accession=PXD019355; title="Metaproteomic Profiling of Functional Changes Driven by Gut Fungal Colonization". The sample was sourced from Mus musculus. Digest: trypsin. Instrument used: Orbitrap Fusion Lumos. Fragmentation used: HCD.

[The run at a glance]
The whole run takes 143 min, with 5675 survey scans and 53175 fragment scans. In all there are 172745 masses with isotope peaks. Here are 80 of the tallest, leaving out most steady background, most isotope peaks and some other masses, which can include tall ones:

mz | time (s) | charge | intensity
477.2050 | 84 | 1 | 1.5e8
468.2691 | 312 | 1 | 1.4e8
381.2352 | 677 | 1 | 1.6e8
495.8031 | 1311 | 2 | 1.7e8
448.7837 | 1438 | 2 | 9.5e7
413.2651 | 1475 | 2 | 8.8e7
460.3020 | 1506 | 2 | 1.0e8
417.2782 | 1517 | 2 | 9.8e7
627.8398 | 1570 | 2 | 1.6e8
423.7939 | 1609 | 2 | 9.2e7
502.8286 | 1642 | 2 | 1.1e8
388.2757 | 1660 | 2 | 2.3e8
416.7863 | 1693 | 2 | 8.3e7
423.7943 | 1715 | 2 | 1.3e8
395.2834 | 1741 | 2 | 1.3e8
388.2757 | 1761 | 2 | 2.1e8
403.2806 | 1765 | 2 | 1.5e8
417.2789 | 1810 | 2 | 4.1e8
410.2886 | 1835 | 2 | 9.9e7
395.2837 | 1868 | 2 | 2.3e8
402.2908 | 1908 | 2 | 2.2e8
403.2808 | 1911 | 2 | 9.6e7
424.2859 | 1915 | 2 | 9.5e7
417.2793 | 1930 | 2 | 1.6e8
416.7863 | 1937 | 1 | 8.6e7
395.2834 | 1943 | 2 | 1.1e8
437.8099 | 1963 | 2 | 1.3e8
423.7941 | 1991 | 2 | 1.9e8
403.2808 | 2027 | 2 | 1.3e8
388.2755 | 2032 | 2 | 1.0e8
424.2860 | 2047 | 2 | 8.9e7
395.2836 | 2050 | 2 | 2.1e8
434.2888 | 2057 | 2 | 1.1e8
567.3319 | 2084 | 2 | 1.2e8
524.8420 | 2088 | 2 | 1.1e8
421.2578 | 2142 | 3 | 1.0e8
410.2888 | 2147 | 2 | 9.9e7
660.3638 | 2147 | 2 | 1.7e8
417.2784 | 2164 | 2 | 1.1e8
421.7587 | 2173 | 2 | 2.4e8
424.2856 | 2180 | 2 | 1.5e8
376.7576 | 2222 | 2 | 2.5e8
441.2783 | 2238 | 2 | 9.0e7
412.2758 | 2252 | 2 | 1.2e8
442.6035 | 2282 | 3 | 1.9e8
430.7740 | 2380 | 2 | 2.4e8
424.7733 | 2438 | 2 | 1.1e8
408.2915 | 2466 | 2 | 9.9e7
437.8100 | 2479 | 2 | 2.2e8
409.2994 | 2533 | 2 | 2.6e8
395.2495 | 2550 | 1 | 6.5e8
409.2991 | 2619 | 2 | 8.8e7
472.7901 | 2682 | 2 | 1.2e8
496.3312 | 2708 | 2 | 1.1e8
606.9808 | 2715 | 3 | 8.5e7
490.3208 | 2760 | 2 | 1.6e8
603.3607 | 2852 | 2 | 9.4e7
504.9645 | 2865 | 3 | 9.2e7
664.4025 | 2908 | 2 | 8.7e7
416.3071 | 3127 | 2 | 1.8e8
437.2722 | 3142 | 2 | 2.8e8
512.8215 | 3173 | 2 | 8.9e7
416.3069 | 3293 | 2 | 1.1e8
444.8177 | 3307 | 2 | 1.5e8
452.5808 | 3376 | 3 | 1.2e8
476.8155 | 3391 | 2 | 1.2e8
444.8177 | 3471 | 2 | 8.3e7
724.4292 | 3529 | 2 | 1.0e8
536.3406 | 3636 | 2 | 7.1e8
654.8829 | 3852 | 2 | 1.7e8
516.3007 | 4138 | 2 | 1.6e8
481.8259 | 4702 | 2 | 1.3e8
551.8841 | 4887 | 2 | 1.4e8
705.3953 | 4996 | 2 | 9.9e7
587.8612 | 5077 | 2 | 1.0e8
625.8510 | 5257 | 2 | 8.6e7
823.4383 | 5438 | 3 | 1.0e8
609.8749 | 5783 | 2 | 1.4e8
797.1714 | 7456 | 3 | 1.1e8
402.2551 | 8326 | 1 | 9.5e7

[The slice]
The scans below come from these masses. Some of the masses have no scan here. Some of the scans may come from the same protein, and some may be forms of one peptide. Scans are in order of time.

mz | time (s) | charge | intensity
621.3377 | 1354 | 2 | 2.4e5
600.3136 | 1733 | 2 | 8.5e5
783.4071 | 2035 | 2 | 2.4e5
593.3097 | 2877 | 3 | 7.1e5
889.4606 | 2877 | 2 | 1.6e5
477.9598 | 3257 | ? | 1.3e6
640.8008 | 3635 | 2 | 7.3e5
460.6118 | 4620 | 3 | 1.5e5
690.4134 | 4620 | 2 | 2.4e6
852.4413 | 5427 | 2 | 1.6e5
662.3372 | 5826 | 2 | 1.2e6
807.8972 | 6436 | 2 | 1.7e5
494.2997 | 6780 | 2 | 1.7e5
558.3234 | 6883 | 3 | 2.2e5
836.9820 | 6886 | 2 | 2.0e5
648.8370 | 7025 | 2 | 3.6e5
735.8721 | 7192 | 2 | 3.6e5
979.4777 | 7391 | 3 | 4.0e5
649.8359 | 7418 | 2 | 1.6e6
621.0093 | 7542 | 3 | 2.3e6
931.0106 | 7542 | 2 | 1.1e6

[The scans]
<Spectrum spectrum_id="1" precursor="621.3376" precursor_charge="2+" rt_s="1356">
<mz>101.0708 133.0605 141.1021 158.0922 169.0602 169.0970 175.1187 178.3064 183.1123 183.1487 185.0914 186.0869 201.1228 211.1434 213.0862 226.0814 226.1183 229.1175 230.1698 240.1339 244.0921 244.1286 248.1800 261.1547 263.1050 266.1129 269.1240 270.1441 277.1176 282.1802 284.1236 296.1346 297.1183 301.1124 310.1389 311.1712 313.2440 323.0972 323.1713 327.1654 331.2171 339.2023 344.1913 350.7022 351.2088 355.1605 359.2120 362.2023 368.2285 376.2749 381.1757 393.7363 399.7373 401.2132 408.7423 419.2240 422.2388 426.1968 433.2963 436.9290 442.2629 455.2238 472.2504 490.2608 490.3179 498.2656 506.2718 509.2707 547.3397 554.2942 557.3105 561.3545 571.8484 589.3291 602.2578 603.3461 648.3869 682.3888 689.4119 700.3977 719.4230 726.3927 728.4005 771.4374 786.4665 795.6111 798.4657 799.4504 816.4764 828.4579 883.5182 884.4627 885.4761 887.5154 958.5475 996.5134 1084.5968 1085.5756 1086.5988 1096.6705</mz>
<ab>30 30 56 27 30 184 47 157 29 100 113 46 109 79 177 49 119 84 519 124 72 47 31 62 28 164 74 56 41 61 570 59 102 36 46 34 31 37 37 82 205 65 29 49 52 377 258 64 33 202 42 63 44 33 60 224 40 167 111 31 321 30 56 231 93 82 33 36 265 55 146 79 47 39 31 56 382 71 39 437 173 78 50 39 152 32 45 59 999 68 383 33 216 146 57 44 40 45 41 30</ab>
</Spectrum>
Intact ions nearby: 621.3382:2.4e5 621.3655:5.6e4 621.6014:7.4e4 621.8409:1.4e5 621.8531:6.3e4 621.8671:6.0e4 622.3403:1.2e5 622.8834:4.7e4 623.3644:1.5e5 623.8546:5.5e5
Proposed peptide: DPAAAPATGNK(tmt) [secure, 99%]
Source protein: 2-oxoglutarate dehydrogenase complex component E1 (Ogdh, Q60597)
Ions assigned:
ion	m/z
a2	185.09
b2	213.09
tag ion	230.17
PAA internal	240.13
b3-H2O	266.11
PAT internal	270.14
b3	284.12
PAAA internal	311.17
a4	327.17
y5-H2O(2+)	351.21
b4	355.16
y1	376.27
y6-H2O(2+)	399.74
y6(2+)	408.74
b5	426.20
y2	490.32
y3	547.34
y4	648.39
y5	719.42
y6-H2O	798.47
y6-NH3	799.45
y6	816.48
y7	887.52
y8	958.55

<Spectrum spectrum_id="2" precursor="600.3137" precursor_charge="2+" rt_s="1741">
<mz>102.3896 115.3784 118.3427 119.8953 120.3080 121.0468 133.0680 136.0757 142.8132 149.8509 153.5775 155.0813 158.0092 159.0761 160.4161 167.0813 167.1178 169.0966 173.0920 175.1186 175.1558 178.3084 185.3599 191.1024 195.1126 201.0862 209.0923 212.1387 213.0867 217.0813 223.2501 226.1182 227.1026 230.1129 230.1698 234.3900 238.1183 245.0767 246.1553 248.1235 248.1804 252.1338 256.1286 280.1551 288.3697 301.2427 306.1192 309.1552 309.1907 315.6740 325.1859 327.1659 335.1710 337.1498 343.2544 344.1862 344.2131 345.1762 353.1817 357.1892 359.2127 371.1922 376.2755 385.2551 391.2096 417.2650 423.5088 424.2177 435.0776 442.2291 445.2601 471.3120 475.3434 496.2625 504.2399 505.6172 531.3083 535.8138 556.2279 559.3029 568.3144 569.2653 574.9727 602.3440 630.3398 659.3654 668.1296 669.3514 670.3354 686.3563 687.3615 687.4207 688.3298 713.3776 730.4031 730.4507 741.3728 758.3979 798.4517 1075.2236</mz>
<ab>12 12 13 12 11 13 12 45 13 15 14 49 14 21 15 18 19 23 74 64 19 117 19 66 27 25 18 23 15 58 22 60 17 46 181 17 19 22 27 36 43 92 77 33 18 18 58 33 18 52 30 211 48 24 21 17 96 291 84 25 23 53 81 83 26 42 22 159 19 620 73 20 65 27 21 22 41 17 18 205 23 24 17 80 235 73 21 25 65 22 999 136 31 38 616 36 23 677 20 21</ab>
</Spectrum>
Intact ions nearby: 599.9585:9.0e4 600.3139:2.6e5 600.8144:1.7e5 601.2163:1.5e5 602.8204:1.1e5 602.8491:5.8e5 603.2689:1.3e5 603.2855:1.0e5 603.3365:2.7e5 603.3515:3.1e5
Proposed peptide: (tmt)-NTNAGAPPGTA [secure, 99%]
Source protein: 2-oxoglutarate dehydrogenase complex component E1 (Ogdh, Q60597)
Ions assigned:
ion	m/z
PG internal	155.08
GT internal	159.08
PP-CO internal	167.12
AP internal	169.10
y2-H2O	173.09
y2	191.10
PP internal	195.11
GAP internal	226.12
y3-H2O	230.11
tag ion	230.17
PGT-H2O internal	238.12
y3	248.12
PPG internal	252.13
PGT internal	256.13
y4-H2O	327.17
b1	344.21
y4	345.18
PPGT internal	353.18
a2	417.27
y5-H2O	424.22
y5	442.23
b2	445.26
a3	531.31
b3	559.30
a4	602.34
b4	630.34
a5	659.37
b5-H2O	669.35
b5-NH3	670.34
b5	687.36
a6	730.40
b6-NH3	741.37
b6	758.40

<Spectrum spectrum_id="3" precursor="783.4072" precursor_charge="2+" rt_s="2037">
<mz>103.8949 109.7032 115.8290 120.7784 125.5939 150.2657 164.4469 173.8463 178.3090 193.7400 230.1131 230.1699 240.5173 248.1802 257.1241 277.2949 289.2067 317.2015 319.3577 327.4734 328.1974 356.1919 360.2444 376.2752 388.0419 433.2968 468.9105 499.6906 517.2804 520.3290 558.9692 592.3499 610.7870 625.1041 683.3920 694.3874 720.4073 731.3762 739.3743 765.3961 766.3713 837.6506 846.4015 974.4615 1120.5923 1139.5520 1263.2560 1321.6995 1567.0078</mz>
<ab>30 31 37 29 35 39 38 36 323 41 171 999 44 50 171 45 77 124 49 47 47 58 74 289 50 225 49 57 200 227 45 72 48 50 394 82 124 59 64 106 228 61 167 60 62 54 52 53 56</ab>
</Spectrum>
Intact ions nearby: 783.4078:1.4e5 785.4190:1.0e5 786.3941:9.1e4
Proposed peptide: (tmt)-SAEVDDGASEK(tmt) [secure, 99%]
Source protein: HEAT repeat-containing protein 5A (Heatr5a, Q5PRF0)
Ions assigned:
ion	m/z
tag ion	230.17
a1	289.21
b1	317.20
a2	360.24
y1	376.28
b3	517.28
y3	592.35
y5	720.41
b5	731.38
b6	846.40
b8	974.46

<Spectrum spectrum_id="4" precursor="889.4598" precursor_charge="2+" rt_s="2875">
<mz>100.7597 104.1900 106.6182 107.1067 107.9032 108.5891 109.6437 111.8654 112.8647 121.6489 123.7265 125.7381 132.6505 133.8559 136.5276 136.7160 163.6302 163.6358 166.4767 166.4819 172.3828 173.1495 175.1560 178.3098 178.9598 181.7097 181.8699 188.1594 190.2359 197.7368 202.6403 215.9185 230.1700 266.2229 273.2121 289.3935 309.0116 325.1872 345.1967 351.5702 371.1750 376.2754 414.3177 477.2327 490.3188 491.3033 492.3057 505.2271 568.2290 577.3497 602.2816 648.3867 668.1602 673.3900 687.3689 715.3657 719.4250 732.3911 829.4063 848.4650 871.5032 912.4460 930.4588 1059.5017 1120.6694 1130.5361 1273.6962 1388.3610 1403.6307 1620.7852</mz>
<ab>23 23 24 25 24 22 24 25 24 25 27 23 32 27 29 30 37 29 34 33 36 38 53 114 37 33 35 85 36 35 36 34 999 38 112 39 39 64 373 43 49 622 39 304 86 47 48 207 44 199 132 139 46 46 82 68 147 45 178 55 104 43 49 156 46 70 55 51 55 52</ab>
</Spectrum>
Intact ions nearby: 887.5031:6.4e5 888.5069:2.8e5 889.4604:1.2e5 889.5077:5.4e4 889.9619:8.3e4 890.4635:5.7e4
Proposed peptide: (tmt)-DC(cam)PLNTEAASNK(tmt) [secure, 99%]
Source protein: AP-1 complex subunit beta-1 (Ap1b1, O35643)
Ions assigned:
ion	m/z
tag ion	230.17
PLN internal	325.19
b1	345.20
C(cam)PL internal	371.18
y1	376.28
a2	477.23
y2	490.32
b2	505.23
y3	577.35
b3	602.28
y4	648.39
a4	687.37
b4	715.37
y5	719.43
b5	829.41
y6	848.47
b6-H2O	912.45
b6	930.46
b7	1059.50
b8	1130.54
y10	1273.70

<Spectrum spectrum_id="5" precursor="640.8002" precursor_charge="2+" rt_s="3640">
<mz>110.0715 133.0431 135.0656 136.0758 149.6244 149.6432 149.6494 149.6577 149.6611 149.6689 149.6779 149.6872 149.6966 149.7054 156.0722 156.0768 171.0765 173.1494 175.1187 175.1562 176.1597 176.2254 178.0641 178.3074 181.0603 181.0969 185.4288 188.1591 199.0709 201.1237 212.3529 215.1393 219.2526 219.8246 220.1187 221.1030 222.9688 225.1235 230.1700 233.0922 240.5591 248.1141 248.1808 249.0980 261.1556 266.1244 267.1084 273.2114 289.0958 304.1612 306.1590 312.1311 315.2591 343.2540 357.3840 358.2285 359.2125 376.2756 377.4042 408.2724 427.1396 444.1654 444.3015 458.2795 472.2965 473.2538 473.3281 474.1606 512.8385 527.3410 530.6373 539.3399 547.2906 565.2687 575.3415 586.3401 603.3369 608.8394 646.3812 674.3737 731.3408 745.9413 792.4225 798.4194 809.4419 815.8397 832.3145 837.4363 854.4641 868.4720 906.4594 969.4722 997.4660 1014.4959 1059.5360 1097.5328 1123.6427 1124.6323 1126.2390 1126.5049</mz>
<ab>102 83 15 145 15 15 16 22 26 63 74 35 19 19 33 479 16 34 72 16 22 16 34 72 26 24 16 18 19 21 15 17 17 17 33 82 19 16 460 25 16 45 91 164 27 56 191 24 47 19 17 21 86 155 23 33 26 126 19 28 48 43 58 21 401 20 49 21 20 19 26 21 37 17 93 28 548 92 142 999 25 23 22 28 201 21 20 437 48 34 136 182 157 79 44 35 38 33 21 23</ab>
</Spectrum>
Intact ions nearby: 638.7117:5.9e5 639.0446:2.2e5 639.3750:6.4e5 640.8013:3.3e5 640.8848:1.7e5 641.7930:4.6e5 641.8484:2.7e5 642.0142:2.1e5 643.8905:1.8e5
Proposed peptide: (tmt)-LEMAYC(cam)QH [secure, 99%]
Source protein: 2-oxoglutarate dehydrogenase complex component E1 (Ogdh, Q60597)
Ions assigned:
ion	m/z
immonium H	110.07
immonium C(cam)	133.04
immonium Y	136.08
y1	156.08
tag ion	230.17
y2-H2O	266.12
y2-NH3	267.11
C(cam)Q internal	289.10
a1	315.26
b1	343.25
y3-NH3	427.14
y3	444.17
a2	444.30
b2	472.30
a3	575.34
b3	603.34
a4	646.38
b4	674.37
a5	809.44
b5	837.44
a6	969.47
b6	997.47

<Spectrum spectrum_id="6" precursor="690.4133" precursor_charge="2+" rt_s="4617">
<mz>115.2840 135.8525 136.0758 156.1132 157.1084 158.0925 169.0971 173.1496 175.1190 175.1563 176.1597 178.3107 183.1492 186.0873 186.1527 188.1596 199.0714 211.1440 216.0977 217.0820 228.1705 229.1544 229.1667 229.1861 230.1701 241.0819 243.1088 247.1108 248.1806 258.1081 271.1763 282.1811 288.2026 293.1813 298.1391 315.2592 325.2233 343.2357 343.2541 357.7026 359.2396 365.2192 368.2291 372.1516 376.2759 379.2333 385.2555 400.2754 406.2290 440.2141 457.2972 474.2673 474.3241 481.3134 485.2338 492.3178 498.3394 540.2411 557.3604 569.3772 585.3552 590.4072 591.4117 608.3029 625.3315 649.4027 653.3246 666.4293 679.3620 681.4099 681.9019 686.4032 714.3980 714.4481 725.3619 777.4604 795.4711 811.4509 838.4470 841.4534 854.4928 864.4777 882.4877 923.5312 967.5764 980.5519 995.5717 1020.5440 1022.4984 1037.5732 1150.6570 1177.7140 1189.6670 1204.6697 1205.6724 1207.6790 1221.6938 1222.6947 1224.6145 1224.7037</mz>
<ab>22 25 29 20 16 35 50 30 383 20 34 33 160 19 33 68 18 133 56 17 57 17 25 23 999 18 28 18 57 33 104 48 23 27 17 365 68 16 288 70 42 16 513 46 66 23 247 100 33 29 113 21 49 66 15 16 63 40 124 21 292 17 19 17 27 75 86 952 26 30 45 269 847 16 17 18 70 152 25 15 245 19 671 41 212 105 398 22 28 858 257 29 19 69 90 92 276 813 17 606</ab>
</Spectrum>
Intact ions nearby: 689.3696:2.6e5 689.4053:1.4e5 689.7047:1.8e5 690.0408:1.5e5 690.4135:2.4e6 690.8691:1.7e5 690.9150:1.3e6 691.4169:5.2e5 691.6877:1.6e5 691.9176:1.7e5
Proposed peptide: (tmt)-IGGQEPALPLR [secure, 99%]
Source protein: 2-oxoglutarate dehydrogenase complex component E1 (Ogdh, Q60597)
Ions assigned:
ion	m/z
y1-H2O	157.11
y1-NH3	158.09
PA internal	169.10
y1	175.12
LP-CO internal	183.15
GQ internal	186.09
LP internal	211.14
tag ion	230.17
GGQ internal	243.11
QE internal	258.11
y2-NH3	271.18
PAL internal	282.18
y2	288.20
EPA internal	298.14
a1	315.26
b1	343.25
y3-NH3	368.23
GGQE internal	372.15
PALP internal	379.23
y3	385.26
b2	400.28
b3	457.30
y4-NH3	481.31
PALPL internal	492.32
y4	498.34
a4	557.36
y5	569.38
b4	585.36
y6-NH3	649.40
y6	666.43
prec-H2O(2+)	681.41
prec-NH3(2+)	681.90
a5	686.40
b5	714.40
y7-H2O	777.46
y7	795.47
b6	811.45
a7	854.49
b7-H2O	864.48
b7	882.49
y8	923.53
a8	967.58
y9	980.55
b8	995.57
y10-NH3	1020.54
y10	1037.57

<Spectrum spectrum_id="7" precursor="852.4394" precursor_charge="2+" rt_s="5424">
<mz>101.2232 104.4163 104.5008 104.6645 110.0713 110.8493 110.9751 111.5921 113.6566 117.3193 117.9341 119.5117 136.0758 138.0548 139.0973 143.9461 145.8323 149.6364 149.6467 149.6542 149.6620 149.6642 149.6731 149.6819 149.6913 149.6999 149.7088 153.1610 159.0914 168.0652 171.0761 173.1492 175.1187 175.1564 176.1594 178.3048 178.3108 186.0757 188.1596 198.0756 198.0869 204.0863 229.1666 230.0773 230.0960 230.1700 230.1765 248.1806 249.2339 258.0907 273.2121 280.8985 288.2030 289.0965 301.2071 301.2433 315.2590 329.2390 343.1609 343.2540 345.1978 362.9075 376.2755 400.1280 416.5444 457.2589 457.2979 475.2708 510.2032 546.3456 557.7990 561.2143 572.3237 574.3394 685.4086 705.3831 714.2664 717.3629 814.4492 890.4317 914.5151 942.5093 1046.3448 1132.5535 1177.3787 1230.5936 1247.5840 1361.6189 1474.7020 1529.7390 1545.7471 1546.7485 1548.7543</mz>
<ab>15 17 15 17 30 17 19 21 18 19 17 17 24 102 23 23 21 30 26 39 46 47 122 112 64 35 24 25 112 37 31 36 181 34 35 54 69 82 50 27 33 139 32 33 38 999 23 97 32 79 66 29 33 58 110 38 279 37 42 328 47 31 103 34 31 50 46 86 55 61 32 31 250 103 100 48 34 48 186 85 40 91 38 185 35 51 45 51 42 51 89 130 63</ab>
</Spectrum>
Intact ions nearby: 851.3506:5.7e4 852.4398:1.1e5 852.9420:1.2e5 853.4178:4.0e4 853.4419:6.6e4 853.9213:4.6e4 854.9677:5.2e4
Proposed peptide: (tmt)-INDLEQC(cam)QWIR [secure, 99%]
Source protein: 2-oxoglutarate dehydrogenase complex component E1 (Ogdh, Q60597)
Ions assigned:
ion	m/z
immonium W	159.09
y1	175.12
tag ion	230.17
y2	288.20
a1	315.26
NDL internal	343.16
b1	343.25
y3-NH3	457.26
b2	457.30
b3	572.32
b4	685.41
b5	814.45
y6	890.43
a6	914.52
b6	942.51
y8	1132.55
b8	1230.59
y9	1247.58
y10	1361.62

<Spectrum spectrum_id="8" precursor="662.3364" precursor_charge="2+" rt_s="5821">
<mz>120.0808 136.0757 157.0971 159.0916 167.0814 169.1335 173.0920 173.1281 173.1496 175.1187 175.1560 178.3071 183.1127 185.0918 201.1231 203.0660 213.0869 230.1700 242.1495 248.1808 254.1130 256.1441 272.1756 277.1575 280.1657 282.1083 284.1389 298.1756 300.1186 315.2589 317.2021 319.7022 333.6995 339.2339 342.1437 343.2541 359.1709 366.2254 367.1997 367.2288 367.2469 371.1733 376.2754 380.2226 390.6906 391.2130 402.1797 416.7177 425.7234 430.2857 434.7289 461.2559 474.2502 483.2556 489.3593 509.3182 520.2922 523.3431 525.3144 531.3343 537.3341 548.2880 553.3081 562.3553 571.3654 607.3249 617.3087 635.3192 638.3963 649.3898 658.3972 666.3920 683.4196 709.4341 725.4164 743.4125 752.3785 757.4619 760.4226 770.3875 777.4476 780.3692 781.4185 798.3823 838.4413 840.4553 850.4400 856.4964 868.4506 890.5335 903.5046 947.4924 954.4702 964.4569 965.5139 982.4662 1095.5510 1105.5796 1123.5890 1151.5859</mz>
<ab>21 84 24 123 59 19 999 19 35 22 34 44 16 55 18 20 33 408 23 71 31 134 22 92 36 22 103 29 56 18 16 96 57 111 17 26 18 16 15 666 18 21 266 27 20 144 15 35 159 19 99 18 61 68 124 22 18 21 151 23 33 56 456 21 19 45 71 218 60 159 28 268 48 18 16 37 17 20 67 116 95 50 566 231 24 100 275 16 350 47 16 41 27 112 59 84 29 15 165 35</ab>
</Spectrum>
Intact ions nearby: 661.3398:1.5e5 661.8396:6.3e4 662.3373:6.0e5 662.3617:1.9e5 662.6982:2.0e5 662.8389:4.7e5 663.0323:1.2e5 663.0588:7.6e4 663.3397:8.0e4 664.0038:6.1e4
Proposed peptide: (tmt)-HWLDSPWPG [secure, 99%]
Source protein: 2-oxoglutarate dehydrogenase complex component E1 (Ogdh, Q60597)
Ions assigned:
ion	m/z
SP-CO internal	157.10
immonium W	159.09
SP-H2O internal	167.08
y2	173.09
SP internal	185.09
DS internal	203.07
tag ion	230.17
PW-CO internal	256.14
DSP-H2O internal	282.11
PW internal	284.14
DSP internal	300.12
a1	339.23
y3	359.17
b1	367.23
SPW internal	371.17
b4(2+)	391.21
b5-H2O(2+)	425.72
b5(2+)	434.73
b6-H2O(2+)	474.25
b6(2+)	483.26
a2	525.31
b2	553.31
a3	638.40
b3	666.39
b4	781.42
a5	840.46
b5-H2O	850.44
b5	868.45
b6-H2O	947.49
a7	1123.59
b7	1151.59

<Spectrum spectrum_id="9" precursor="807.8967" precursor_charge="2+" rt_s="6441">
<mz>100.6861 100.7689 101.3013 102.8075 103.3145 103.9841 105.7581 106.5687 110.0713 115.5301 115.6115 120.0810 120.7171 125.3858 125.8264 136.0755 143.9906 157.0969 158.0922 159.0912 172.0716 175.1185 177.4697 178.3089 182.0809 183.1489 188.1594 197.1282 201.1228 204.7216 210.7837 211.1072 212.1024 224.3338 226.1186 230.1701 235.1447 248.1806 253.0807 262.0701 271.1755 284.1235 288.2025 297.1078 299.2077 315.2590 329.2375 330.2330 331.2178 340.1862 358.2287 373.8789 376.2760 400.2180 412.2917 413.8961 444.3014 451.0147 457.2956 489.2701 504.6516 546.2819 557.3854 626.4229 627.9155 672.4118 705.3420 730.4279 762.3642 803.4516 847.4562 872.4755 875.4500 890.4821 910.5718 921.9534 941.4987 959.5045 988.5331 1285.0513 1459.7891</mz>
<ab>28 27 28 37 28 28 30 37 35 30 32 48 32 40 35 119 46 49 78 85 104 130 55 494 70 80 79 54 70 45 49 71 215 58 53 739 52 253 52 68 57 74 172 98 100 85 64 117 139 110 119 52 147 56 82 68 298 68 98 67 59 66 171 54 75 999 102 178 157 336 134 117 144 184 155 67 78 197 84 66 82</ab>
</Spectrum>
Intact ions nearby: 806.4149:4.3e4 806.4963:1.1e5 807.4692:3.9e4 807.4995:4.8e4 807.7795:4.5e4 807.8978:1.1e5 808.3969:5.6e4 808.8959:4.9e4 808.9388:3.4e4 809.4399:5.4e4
Proposed peptide: (tmt)-TIIDMSSANGVDY [secure, 99%]
Source protein: 2-oxoglutarate dehydrogenase complex component E1 (Ogdh, Q60597)
Ions assigned:
ion	m/z
immonium Y	136.08
y1	182.08
tag ion	230.17
y2	297.11
b1	331.22
b2	444.30
b3	557.39
b4	672.41
b5	803.45
b6-H2O	872.48
b6	890.48
b7-H2O	959.50

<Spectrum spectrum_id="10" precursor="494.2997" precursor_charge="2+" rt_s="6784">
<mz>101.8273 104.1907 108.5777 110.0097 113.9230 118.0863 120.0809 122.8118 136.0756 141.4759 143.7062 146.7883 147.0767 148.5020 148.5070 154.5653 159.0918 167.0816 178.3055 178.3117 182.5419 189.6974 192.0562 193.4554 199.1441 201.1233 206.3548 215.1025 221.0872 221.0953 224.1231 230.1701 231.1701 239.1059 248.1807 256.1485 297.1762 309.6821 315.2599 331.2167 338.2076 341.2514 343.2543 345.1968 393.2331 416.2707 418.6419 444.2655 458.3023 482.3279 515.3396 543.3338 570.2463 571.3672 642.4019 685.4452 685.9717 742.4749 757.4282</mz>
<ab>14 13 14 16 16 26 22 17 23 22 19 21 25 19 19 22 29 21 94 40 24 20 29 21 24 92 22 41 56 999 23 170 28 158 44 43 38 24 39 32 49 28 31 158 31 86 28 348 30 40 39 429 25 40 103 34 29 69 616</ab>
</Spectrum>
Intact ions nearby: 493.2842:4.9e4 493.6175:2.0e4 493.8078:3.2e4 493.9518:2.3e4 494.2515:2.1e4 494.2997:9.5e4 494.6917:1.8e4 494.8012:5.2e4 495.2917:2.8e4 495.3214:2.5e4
Proposed peptide: (tmt)-DVVVDLV [secure, 98%]
Source protein: 2-oxoglutarate dehydrogenase complex component E1 (Ogdh, Q60597)
Ions assigned:
ion	m/z
y1	118.09
tag ion	230.17
y2	231.17
b1	345.20
a2	416.27
b2	444.27
a3	515.34
b3	543.33
b4	642.40
b5	757.43

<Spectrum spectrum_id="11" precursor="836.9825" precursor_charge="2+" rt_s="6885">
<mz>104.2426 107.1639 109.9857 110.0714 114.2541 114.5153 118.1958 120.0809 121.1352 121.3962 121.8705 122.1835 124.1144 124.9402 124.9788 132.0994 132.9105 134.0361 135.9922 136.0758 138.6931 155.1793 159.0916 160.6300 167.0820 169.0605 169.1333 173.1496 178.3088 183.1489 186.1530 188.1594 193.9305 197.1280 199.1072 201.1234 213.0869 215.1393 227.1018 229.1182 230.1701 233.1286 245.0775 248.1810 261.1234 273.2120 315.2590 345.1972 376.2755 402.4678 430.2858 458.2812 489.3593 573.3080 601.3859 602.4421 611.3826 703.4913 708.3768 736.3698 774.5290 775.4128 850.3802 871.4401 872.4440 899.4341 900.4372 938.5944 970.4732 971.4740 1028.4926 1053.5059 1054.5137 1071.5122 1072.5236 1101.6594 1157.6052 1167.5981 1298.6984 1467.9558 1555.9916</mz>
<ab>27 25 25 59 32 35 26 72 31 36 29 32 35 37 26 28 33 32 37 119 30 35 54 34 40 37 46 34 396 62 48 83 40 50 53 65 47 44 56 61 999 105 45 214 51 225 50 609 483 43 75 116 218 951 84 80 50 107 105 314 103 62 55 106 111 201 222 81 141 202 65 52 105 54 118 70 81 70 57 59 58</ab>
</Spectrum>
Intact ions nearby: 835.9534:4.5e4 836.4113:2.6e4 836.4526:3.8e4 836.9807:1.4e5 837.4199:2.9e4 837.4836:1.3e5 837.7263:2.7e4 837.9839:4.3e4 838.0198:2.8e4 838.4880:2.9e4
Proposed peptide: (tmt)-DLDYYATLLK(tmt) [secure, 99%]
Source protein: AP-1 complex subunit beta-1 (Ap1b1, O35643)
Ions assigned:
ion	m/z
immonium Y	136.08
tag ion	230.17
b1	345.20
y1	376.28
a2	430.29
b2	458.28
y2	489.36
b3	573.31
y3	602.44
y4	703.49
a4	708.38
b4	736.37
y5	774.53
a5	871.44
a5 M+1	872.44
b5	899.43
b5 M+1	900.44
b6	970.47
b7-H2O	1053.51
b7	1071.51

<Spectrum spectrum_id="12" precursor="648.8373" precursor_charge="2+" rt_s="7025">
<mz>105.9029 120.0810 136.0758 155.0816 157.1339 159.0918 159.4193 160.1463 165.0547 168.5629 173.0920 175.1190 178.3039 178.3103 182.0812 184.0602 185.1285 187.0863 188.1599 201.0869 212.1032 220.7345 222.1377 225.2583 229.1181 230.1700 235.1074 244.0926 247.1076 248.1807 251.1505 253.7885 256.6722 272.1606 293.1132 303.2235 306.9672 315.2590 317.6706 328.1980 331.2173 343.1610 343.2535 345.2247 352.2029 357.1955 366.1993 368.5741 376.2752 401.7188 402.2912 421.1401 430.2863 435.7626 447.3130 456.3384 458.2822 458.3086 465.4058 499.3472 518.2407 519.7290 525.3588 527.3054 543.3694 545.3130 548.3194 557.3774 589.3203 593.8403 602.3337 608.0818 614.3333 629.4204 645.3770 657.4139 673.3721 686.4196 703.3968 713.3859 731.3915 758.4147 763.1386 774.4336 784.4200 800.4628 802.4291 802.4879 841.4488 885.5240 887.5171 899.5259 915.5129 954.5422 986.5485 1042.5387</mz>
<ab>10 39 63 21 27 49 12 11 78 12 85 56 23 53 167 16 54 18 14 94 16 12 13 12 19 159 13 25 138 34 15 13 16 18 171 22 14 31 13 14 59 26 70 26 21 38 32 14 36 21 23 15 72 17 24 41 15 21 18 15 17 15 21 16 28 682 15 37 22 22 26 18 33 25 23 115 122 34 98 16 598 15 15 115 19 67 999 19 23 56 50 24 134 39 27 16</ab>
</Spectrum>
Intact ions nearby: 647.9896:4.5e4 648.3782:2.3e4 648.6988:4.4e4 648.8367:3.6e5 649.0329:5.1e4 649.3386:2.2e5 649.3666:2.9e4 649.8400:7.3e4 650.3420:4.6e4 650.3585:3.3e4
Proposed peptide: (tmt)-TVDWALAEY [secure, 99%]
Source protein: 2-oxoglutarate dehydrogenase complex component E1 (Ogdh, Q60597)
Ions assigned:
ion	m/z
immonium Y	136.08
AL-CO internal	157.13
immonium W	159.09
AE-CO internal	173.09
y1	182.08
AL internal	185.13
AE internal	201.09
tag ion	230.17
y2-H2O	293.11
a1	303.22
b1	331.22
a2	402.29
b2	430.29
b3-H2O	527.31
b3	545.31
a4	703.40
b4-H2O	713.39
b4	731.39
a5	774.43
b5-H2O	784.42
b5	802.43
a6	887.52
b6	915.51
b7	986.55

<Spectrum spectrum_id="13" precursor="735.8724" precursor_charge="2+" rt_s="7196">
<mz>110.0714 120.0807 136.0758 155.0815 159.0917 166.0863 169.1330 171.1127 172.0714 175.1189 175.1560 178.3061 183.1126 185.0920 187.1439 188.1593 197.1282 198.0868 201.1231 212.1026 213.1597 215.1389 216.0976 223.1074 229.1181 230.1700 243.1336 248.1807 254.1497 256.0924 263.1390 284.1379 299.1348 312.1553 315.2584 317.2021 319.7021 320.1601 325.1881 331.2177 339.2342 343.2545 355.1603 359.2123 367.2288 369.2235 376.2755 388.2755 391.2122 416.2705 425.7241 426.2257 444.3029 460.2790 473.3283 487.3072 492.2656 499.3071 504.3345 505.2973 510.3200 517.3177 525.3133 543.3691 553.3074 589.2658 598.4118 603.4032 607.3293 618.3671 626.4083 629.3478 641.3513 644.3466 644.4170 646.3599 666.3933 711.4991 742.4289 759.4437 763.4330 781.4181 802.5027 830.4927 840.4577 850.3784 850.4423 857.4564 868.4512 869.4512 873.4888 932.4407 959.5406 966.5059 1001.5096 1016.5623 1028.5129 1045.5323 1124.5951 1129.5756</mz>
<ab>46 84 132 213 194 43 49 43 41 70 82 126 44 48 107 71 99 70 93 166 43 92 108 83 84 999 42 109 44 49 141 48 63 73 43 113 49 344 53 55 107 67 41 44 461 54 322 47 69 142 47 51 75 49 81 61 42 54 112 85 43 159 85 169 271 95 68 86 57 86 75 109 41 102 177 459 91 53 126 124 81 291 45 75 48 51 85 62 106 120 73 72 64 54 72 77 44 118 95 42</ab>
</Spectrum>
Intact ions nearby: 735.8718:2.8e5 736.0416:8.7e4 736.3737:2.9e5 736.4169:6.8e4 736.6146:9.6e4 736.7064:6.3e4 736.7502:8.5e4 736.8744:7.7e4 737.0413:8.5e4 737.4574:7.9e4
Relative to scan 8, the neutral mass is about 147.07 Da heavier. The peaks in common include that scan's b1, b2, b3, b4 and b5. Moved by the same mass: that scan's y2 to 320.16 (y3 here).
Proposed peptide: (tmt)-HWLDSPWPGF [secure, 99%]
Source protein: 2-oxoglutarate dehydrogenase complex component E1 (Ogdh, Q60597)
Ions assigned:
ion	m/z
immonium H	110.07
immonium F	120.08
immonium W	159.09
y1	166.09
y2	223.11
tag ion	230.17
y3	320.16
a1	339.23
b1	367.23
b5-H2O(2+)	425.72
a2	525.31
b2	553.31
b3	666.39
b4	781.42
a5	840.46
b5-H2O	850.44
b5	868.45

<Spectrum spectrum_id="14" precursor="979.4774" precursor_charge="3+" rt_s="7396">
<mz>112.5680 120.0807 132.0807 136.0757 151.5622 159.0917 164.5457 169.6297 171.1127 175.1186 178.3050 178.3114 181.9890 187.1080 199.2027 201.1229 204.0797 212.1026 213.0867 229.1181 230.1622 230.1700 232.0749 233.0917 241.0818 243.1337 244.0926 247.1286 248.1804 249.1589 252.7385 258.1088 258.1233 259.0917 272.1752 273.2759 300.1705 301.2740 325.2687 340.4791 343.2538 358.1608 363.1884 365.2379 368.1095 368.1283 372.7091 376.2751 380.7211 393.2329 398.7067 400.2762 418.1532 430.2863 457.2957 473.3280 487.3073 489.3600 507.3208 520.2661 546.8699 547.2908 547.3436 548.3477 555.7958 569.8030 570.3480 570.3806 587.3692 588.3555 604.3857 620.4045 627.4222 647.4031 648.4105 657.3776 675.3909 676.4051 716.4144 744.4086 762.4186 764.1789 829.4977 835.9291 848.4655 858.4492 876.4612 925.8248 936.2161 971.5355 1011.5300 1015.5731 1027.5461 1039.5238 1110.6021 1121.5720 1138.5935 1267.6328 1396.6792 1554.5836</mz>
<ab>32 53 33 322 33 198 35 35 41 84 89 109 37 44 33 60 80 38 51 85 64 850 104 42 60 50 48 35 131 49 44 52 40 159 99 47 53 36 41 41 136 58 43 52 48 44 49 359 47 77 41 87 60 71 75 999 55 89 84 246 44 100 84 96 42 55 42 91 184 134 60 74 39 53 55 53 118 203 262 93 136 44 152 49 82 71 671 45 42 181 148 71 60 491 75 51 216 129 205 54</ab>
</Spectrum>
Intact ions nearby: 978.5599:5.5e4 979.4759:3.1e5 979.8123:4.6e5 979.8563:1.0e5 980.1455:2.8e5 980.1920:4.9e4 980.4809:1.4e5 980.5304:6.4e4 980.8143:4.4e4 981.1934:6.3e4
Proposed peptide: (tmt)-LSGTSSNYVEEMYC(cam)AWLENPK(tmt) [secure, 99%]
Source protein: 2-oxoglutarate dehydrogenase complex component E1 (Ogdh, Q60597)
Ions assigned:
ion	m/z
immonium Y	136.08
immonium W	159.09
VE-CO internal	201.12
C(cam)A-CO internal	204.08
NP internal	212.10
VE internal	229.12
tag ion	230.17
C(cam)A internal	232.07
EE-H2O internal	241.08
LE internal	243.13
EN internal	244.09
AW internal	258.12
EE internal	259.09
WL-CO internal	272.18
WL internal	300.17
b1	343.25
VEE internal	358.16
y1	376.28
C(cam)AW internal	418.15
b2	430.29
y2	473.33
b3	487.31
b4-H2O	570.35
y3	587.37
b4	588.36
b5-H2O	657.38
b5	675.39
y4	716.41
b6-H2O	744.41
b6	762.42
y5	829.50
a7	848.47
b7-H2O	858.45
b7	876.46
a8	1011.53
y6	1015.57
b8	1039.52
a9	1110.60
b9-NH3	1121.57
b9	1138.59
b10	1267.63
b11	1396.68

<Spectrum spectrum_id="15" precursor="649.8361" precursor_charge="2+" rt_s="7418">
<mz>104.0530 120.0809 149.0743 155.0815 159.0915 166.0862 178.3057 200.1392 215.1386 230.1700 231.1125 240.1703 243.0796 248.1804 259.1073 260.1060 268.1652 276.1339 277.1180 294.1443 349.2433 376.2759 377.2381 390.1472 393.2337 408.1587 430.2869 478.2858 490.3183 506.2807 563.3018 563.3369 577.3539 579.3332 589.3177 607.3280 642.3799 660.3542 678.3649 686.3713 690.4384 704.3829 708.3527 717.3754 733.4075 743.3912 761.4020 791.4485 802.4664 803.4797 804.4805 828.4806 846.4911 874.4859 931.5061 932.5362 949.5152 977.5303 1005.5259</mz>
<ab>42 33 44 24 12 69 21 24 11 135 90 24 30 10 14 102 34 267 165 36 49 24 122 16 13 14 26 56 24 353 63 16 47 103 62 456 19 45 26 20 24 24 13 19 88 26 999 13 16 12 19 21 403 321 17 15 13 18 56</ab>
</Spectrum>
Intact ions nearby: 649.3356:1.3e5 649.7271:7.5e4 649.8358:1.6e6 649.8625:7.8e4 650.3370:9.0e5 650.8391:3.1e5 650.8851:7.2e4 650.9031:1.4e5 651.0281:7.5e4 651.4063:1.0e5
Proposed peptide: (tmt)-FETPGIMQF [secure, 99%]
Source protein: 2-oxoglutarate dehydrogenase complex component E1 (Ogdh, Q60597)
Ions assigned:
ion	m/z
immonium M	104.05
immonium F	120.08
PG internal	155.08
y1	166.09
tag ion	230.17
MQ internal	260.11
PGI internal	268.17
y2-H2O	276.13
y2-NH3	277.12
y2	294.14
a1	349.24
b1	377.24
y3-NH3	408.16
a2	478.29
b2	506.28
a3	579.33
b3-H2O	589.32
b3	607.33
b4-H2O	686.37
b4	704.38
a5	733.41
b5-H2O	743.39
b5	761.40
a6	846.49
b6	874.49
a7	977.53
b7	1005.53

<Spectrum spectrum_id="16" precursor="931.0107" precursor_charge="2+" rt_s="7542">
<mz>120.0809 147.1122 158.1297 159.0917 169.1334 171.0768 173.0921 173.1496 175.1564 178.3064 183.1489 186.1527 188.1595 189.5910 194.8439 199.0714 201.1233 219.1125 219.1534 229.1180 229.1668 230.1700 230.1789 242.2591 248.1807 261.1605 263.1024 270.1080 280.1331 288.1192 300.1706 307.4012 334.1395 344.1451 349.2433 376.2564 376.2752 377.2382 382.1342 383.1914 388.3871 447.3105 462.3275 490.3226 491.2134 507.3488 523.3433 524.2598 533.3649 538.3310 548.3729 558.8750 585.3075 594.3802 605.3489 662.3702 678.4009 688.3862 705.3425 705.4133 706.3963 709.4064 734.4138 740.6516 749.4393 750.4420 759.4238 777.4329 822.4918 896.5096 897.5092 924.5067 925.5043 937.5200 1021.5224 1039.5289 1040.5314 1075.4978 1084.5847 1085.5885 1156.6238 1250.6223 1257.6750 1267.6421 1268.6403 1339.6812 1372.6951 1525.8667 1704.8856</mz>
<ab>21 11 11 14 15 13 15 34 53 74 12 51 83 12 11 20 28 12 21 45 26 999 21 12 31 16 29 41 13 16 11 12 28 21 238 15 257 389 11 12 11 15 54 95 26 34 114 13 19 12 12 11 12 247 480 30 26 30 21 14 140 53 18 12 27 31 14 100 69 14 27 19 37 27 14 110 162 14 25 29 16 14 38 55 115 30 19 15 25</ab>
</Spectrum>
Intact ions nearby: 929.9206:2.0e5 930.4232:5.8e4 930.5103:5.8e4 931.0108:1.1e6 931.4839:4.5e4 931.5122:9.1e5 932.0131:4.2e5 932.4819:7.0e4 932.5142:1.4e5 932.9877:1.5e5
Proposed peptide: (tmt)-FLDTAFDLDAFK(tmt) [secure, 99%]
Source protein: 2-oxoglutarate dehydrogenase complex component E1 (Ogdh, Q60597)
Ions assigned:
ion	m/z
immonium F	120.08
TA internal	173.09
LD-CO internal	201.12
AF internal	219.11
LD internal	229.12
tag ion	230.17
FD internal	263.10
DTA-H2O internal	270.11
DTA internal	288.12
AFD internal	334.14
DLD internal	344.15
a1	349.24
y1	376.28
b1	377.24
a2	462.33
b2	490.32
FDLD internal	491.21
y2	523.34
y3	594.38
b3	605.35
a4	678.40
b4-H2O	688.39
b4	706.40
y4	709.41
a5	749.44
b5-H2O	759.42
b5	777.43
y5	822.49
a6	896.51
b6	924.51
y6	937.52
b7-H2O	1021.52
b7	1039.53
y7	1084.58
y7 M+1	1085.59
b9	1267.64

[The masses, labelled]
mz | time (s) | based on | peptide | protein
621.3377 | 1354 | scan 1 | DPAAAPATGNK(tmt) | Ogdh
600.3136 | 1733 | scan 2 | (tmt)-NTNAGAPPGTA | Ogdh
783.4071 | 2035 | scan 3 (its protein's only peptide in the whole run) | (tmt)-SAEVDDGASEK(tmt) | Heatr5a (rests on one peptide)
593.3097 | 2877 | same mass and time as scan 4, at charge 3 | (tmt)-DC(cam)PLNTEAASNK(tmt) | Ap1b1
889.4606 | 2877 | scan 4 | (tmt)-DC(cam)PLNTEAASNK(tmt) | Ap1b1
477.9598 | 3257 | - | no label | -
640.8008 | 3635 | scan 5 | (tmt)-LEMAYC(cam)QH | Ogdh
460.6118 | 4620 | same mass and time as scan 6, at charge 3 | (tmt)-IGGQEPALPLR | Ogdh
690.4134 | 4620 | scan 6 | (tmt)-IGGQEPALPLR | Ogdh
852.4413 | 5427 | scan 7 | (tmt)-INDLEQC(cam)QWIR | Ogdh
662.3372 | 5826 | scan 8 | (tmt)-HWLDSPWPG | Ogdh
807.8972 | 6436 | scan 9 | (tmt)-TIIDMSSANGVDY | Ogdh
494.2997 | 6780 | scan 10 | (tmt)-DVVVDLV | Ogdh
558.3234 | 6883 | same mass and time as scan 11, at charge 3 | (tmt)-DLDYYATLLK(tmt) | Ap1b1
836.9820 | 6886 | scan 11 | (tmt)-DLDYYATLLK(tmt) | Ap1b1
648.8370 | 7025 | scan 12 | (tmt)-TVDWALAEY | Ogdh
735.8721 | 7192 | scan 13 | (tmt)-HWLDSPWPGF | Ogdh
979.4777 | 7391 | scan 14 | (tmt)-LSGTSSNYVEEMYC(cam)AWLENPK(tmt) | Ogdh
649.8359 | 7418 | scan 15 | (tmt)-FETPGIMQF | Ogdh
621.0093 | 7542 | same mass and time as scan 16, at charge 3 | (tmt)-FLDTAFDLDAFK(tmt) | Ogdh
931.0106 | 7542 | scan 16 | (tmt)-FLDTAFDLDAFK(tmt) | Ogdh

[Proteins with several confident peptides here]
- Scans 1, 2, 5, 6, 7, 8, 9, 10, 12, 13, 14, 15 and 16: 13 peptides of 2-oxoglutarate dehydrogenase complex component E1 (Ogdh, Q60597). These scans cover residues 50-70, 82-92, 194-204, 210-217, 225-235, 238-246, 292-304, 500-506, 583-592, 650-658, 989-999 and 1009-1020 of its 1023 residues.
- Scans 4 and 11: 2 peptides of AP-1 complex subunit beta-1 (Ap1b1, O35643). These scans cover residues 273-282 and 862-873 of its 943 residues.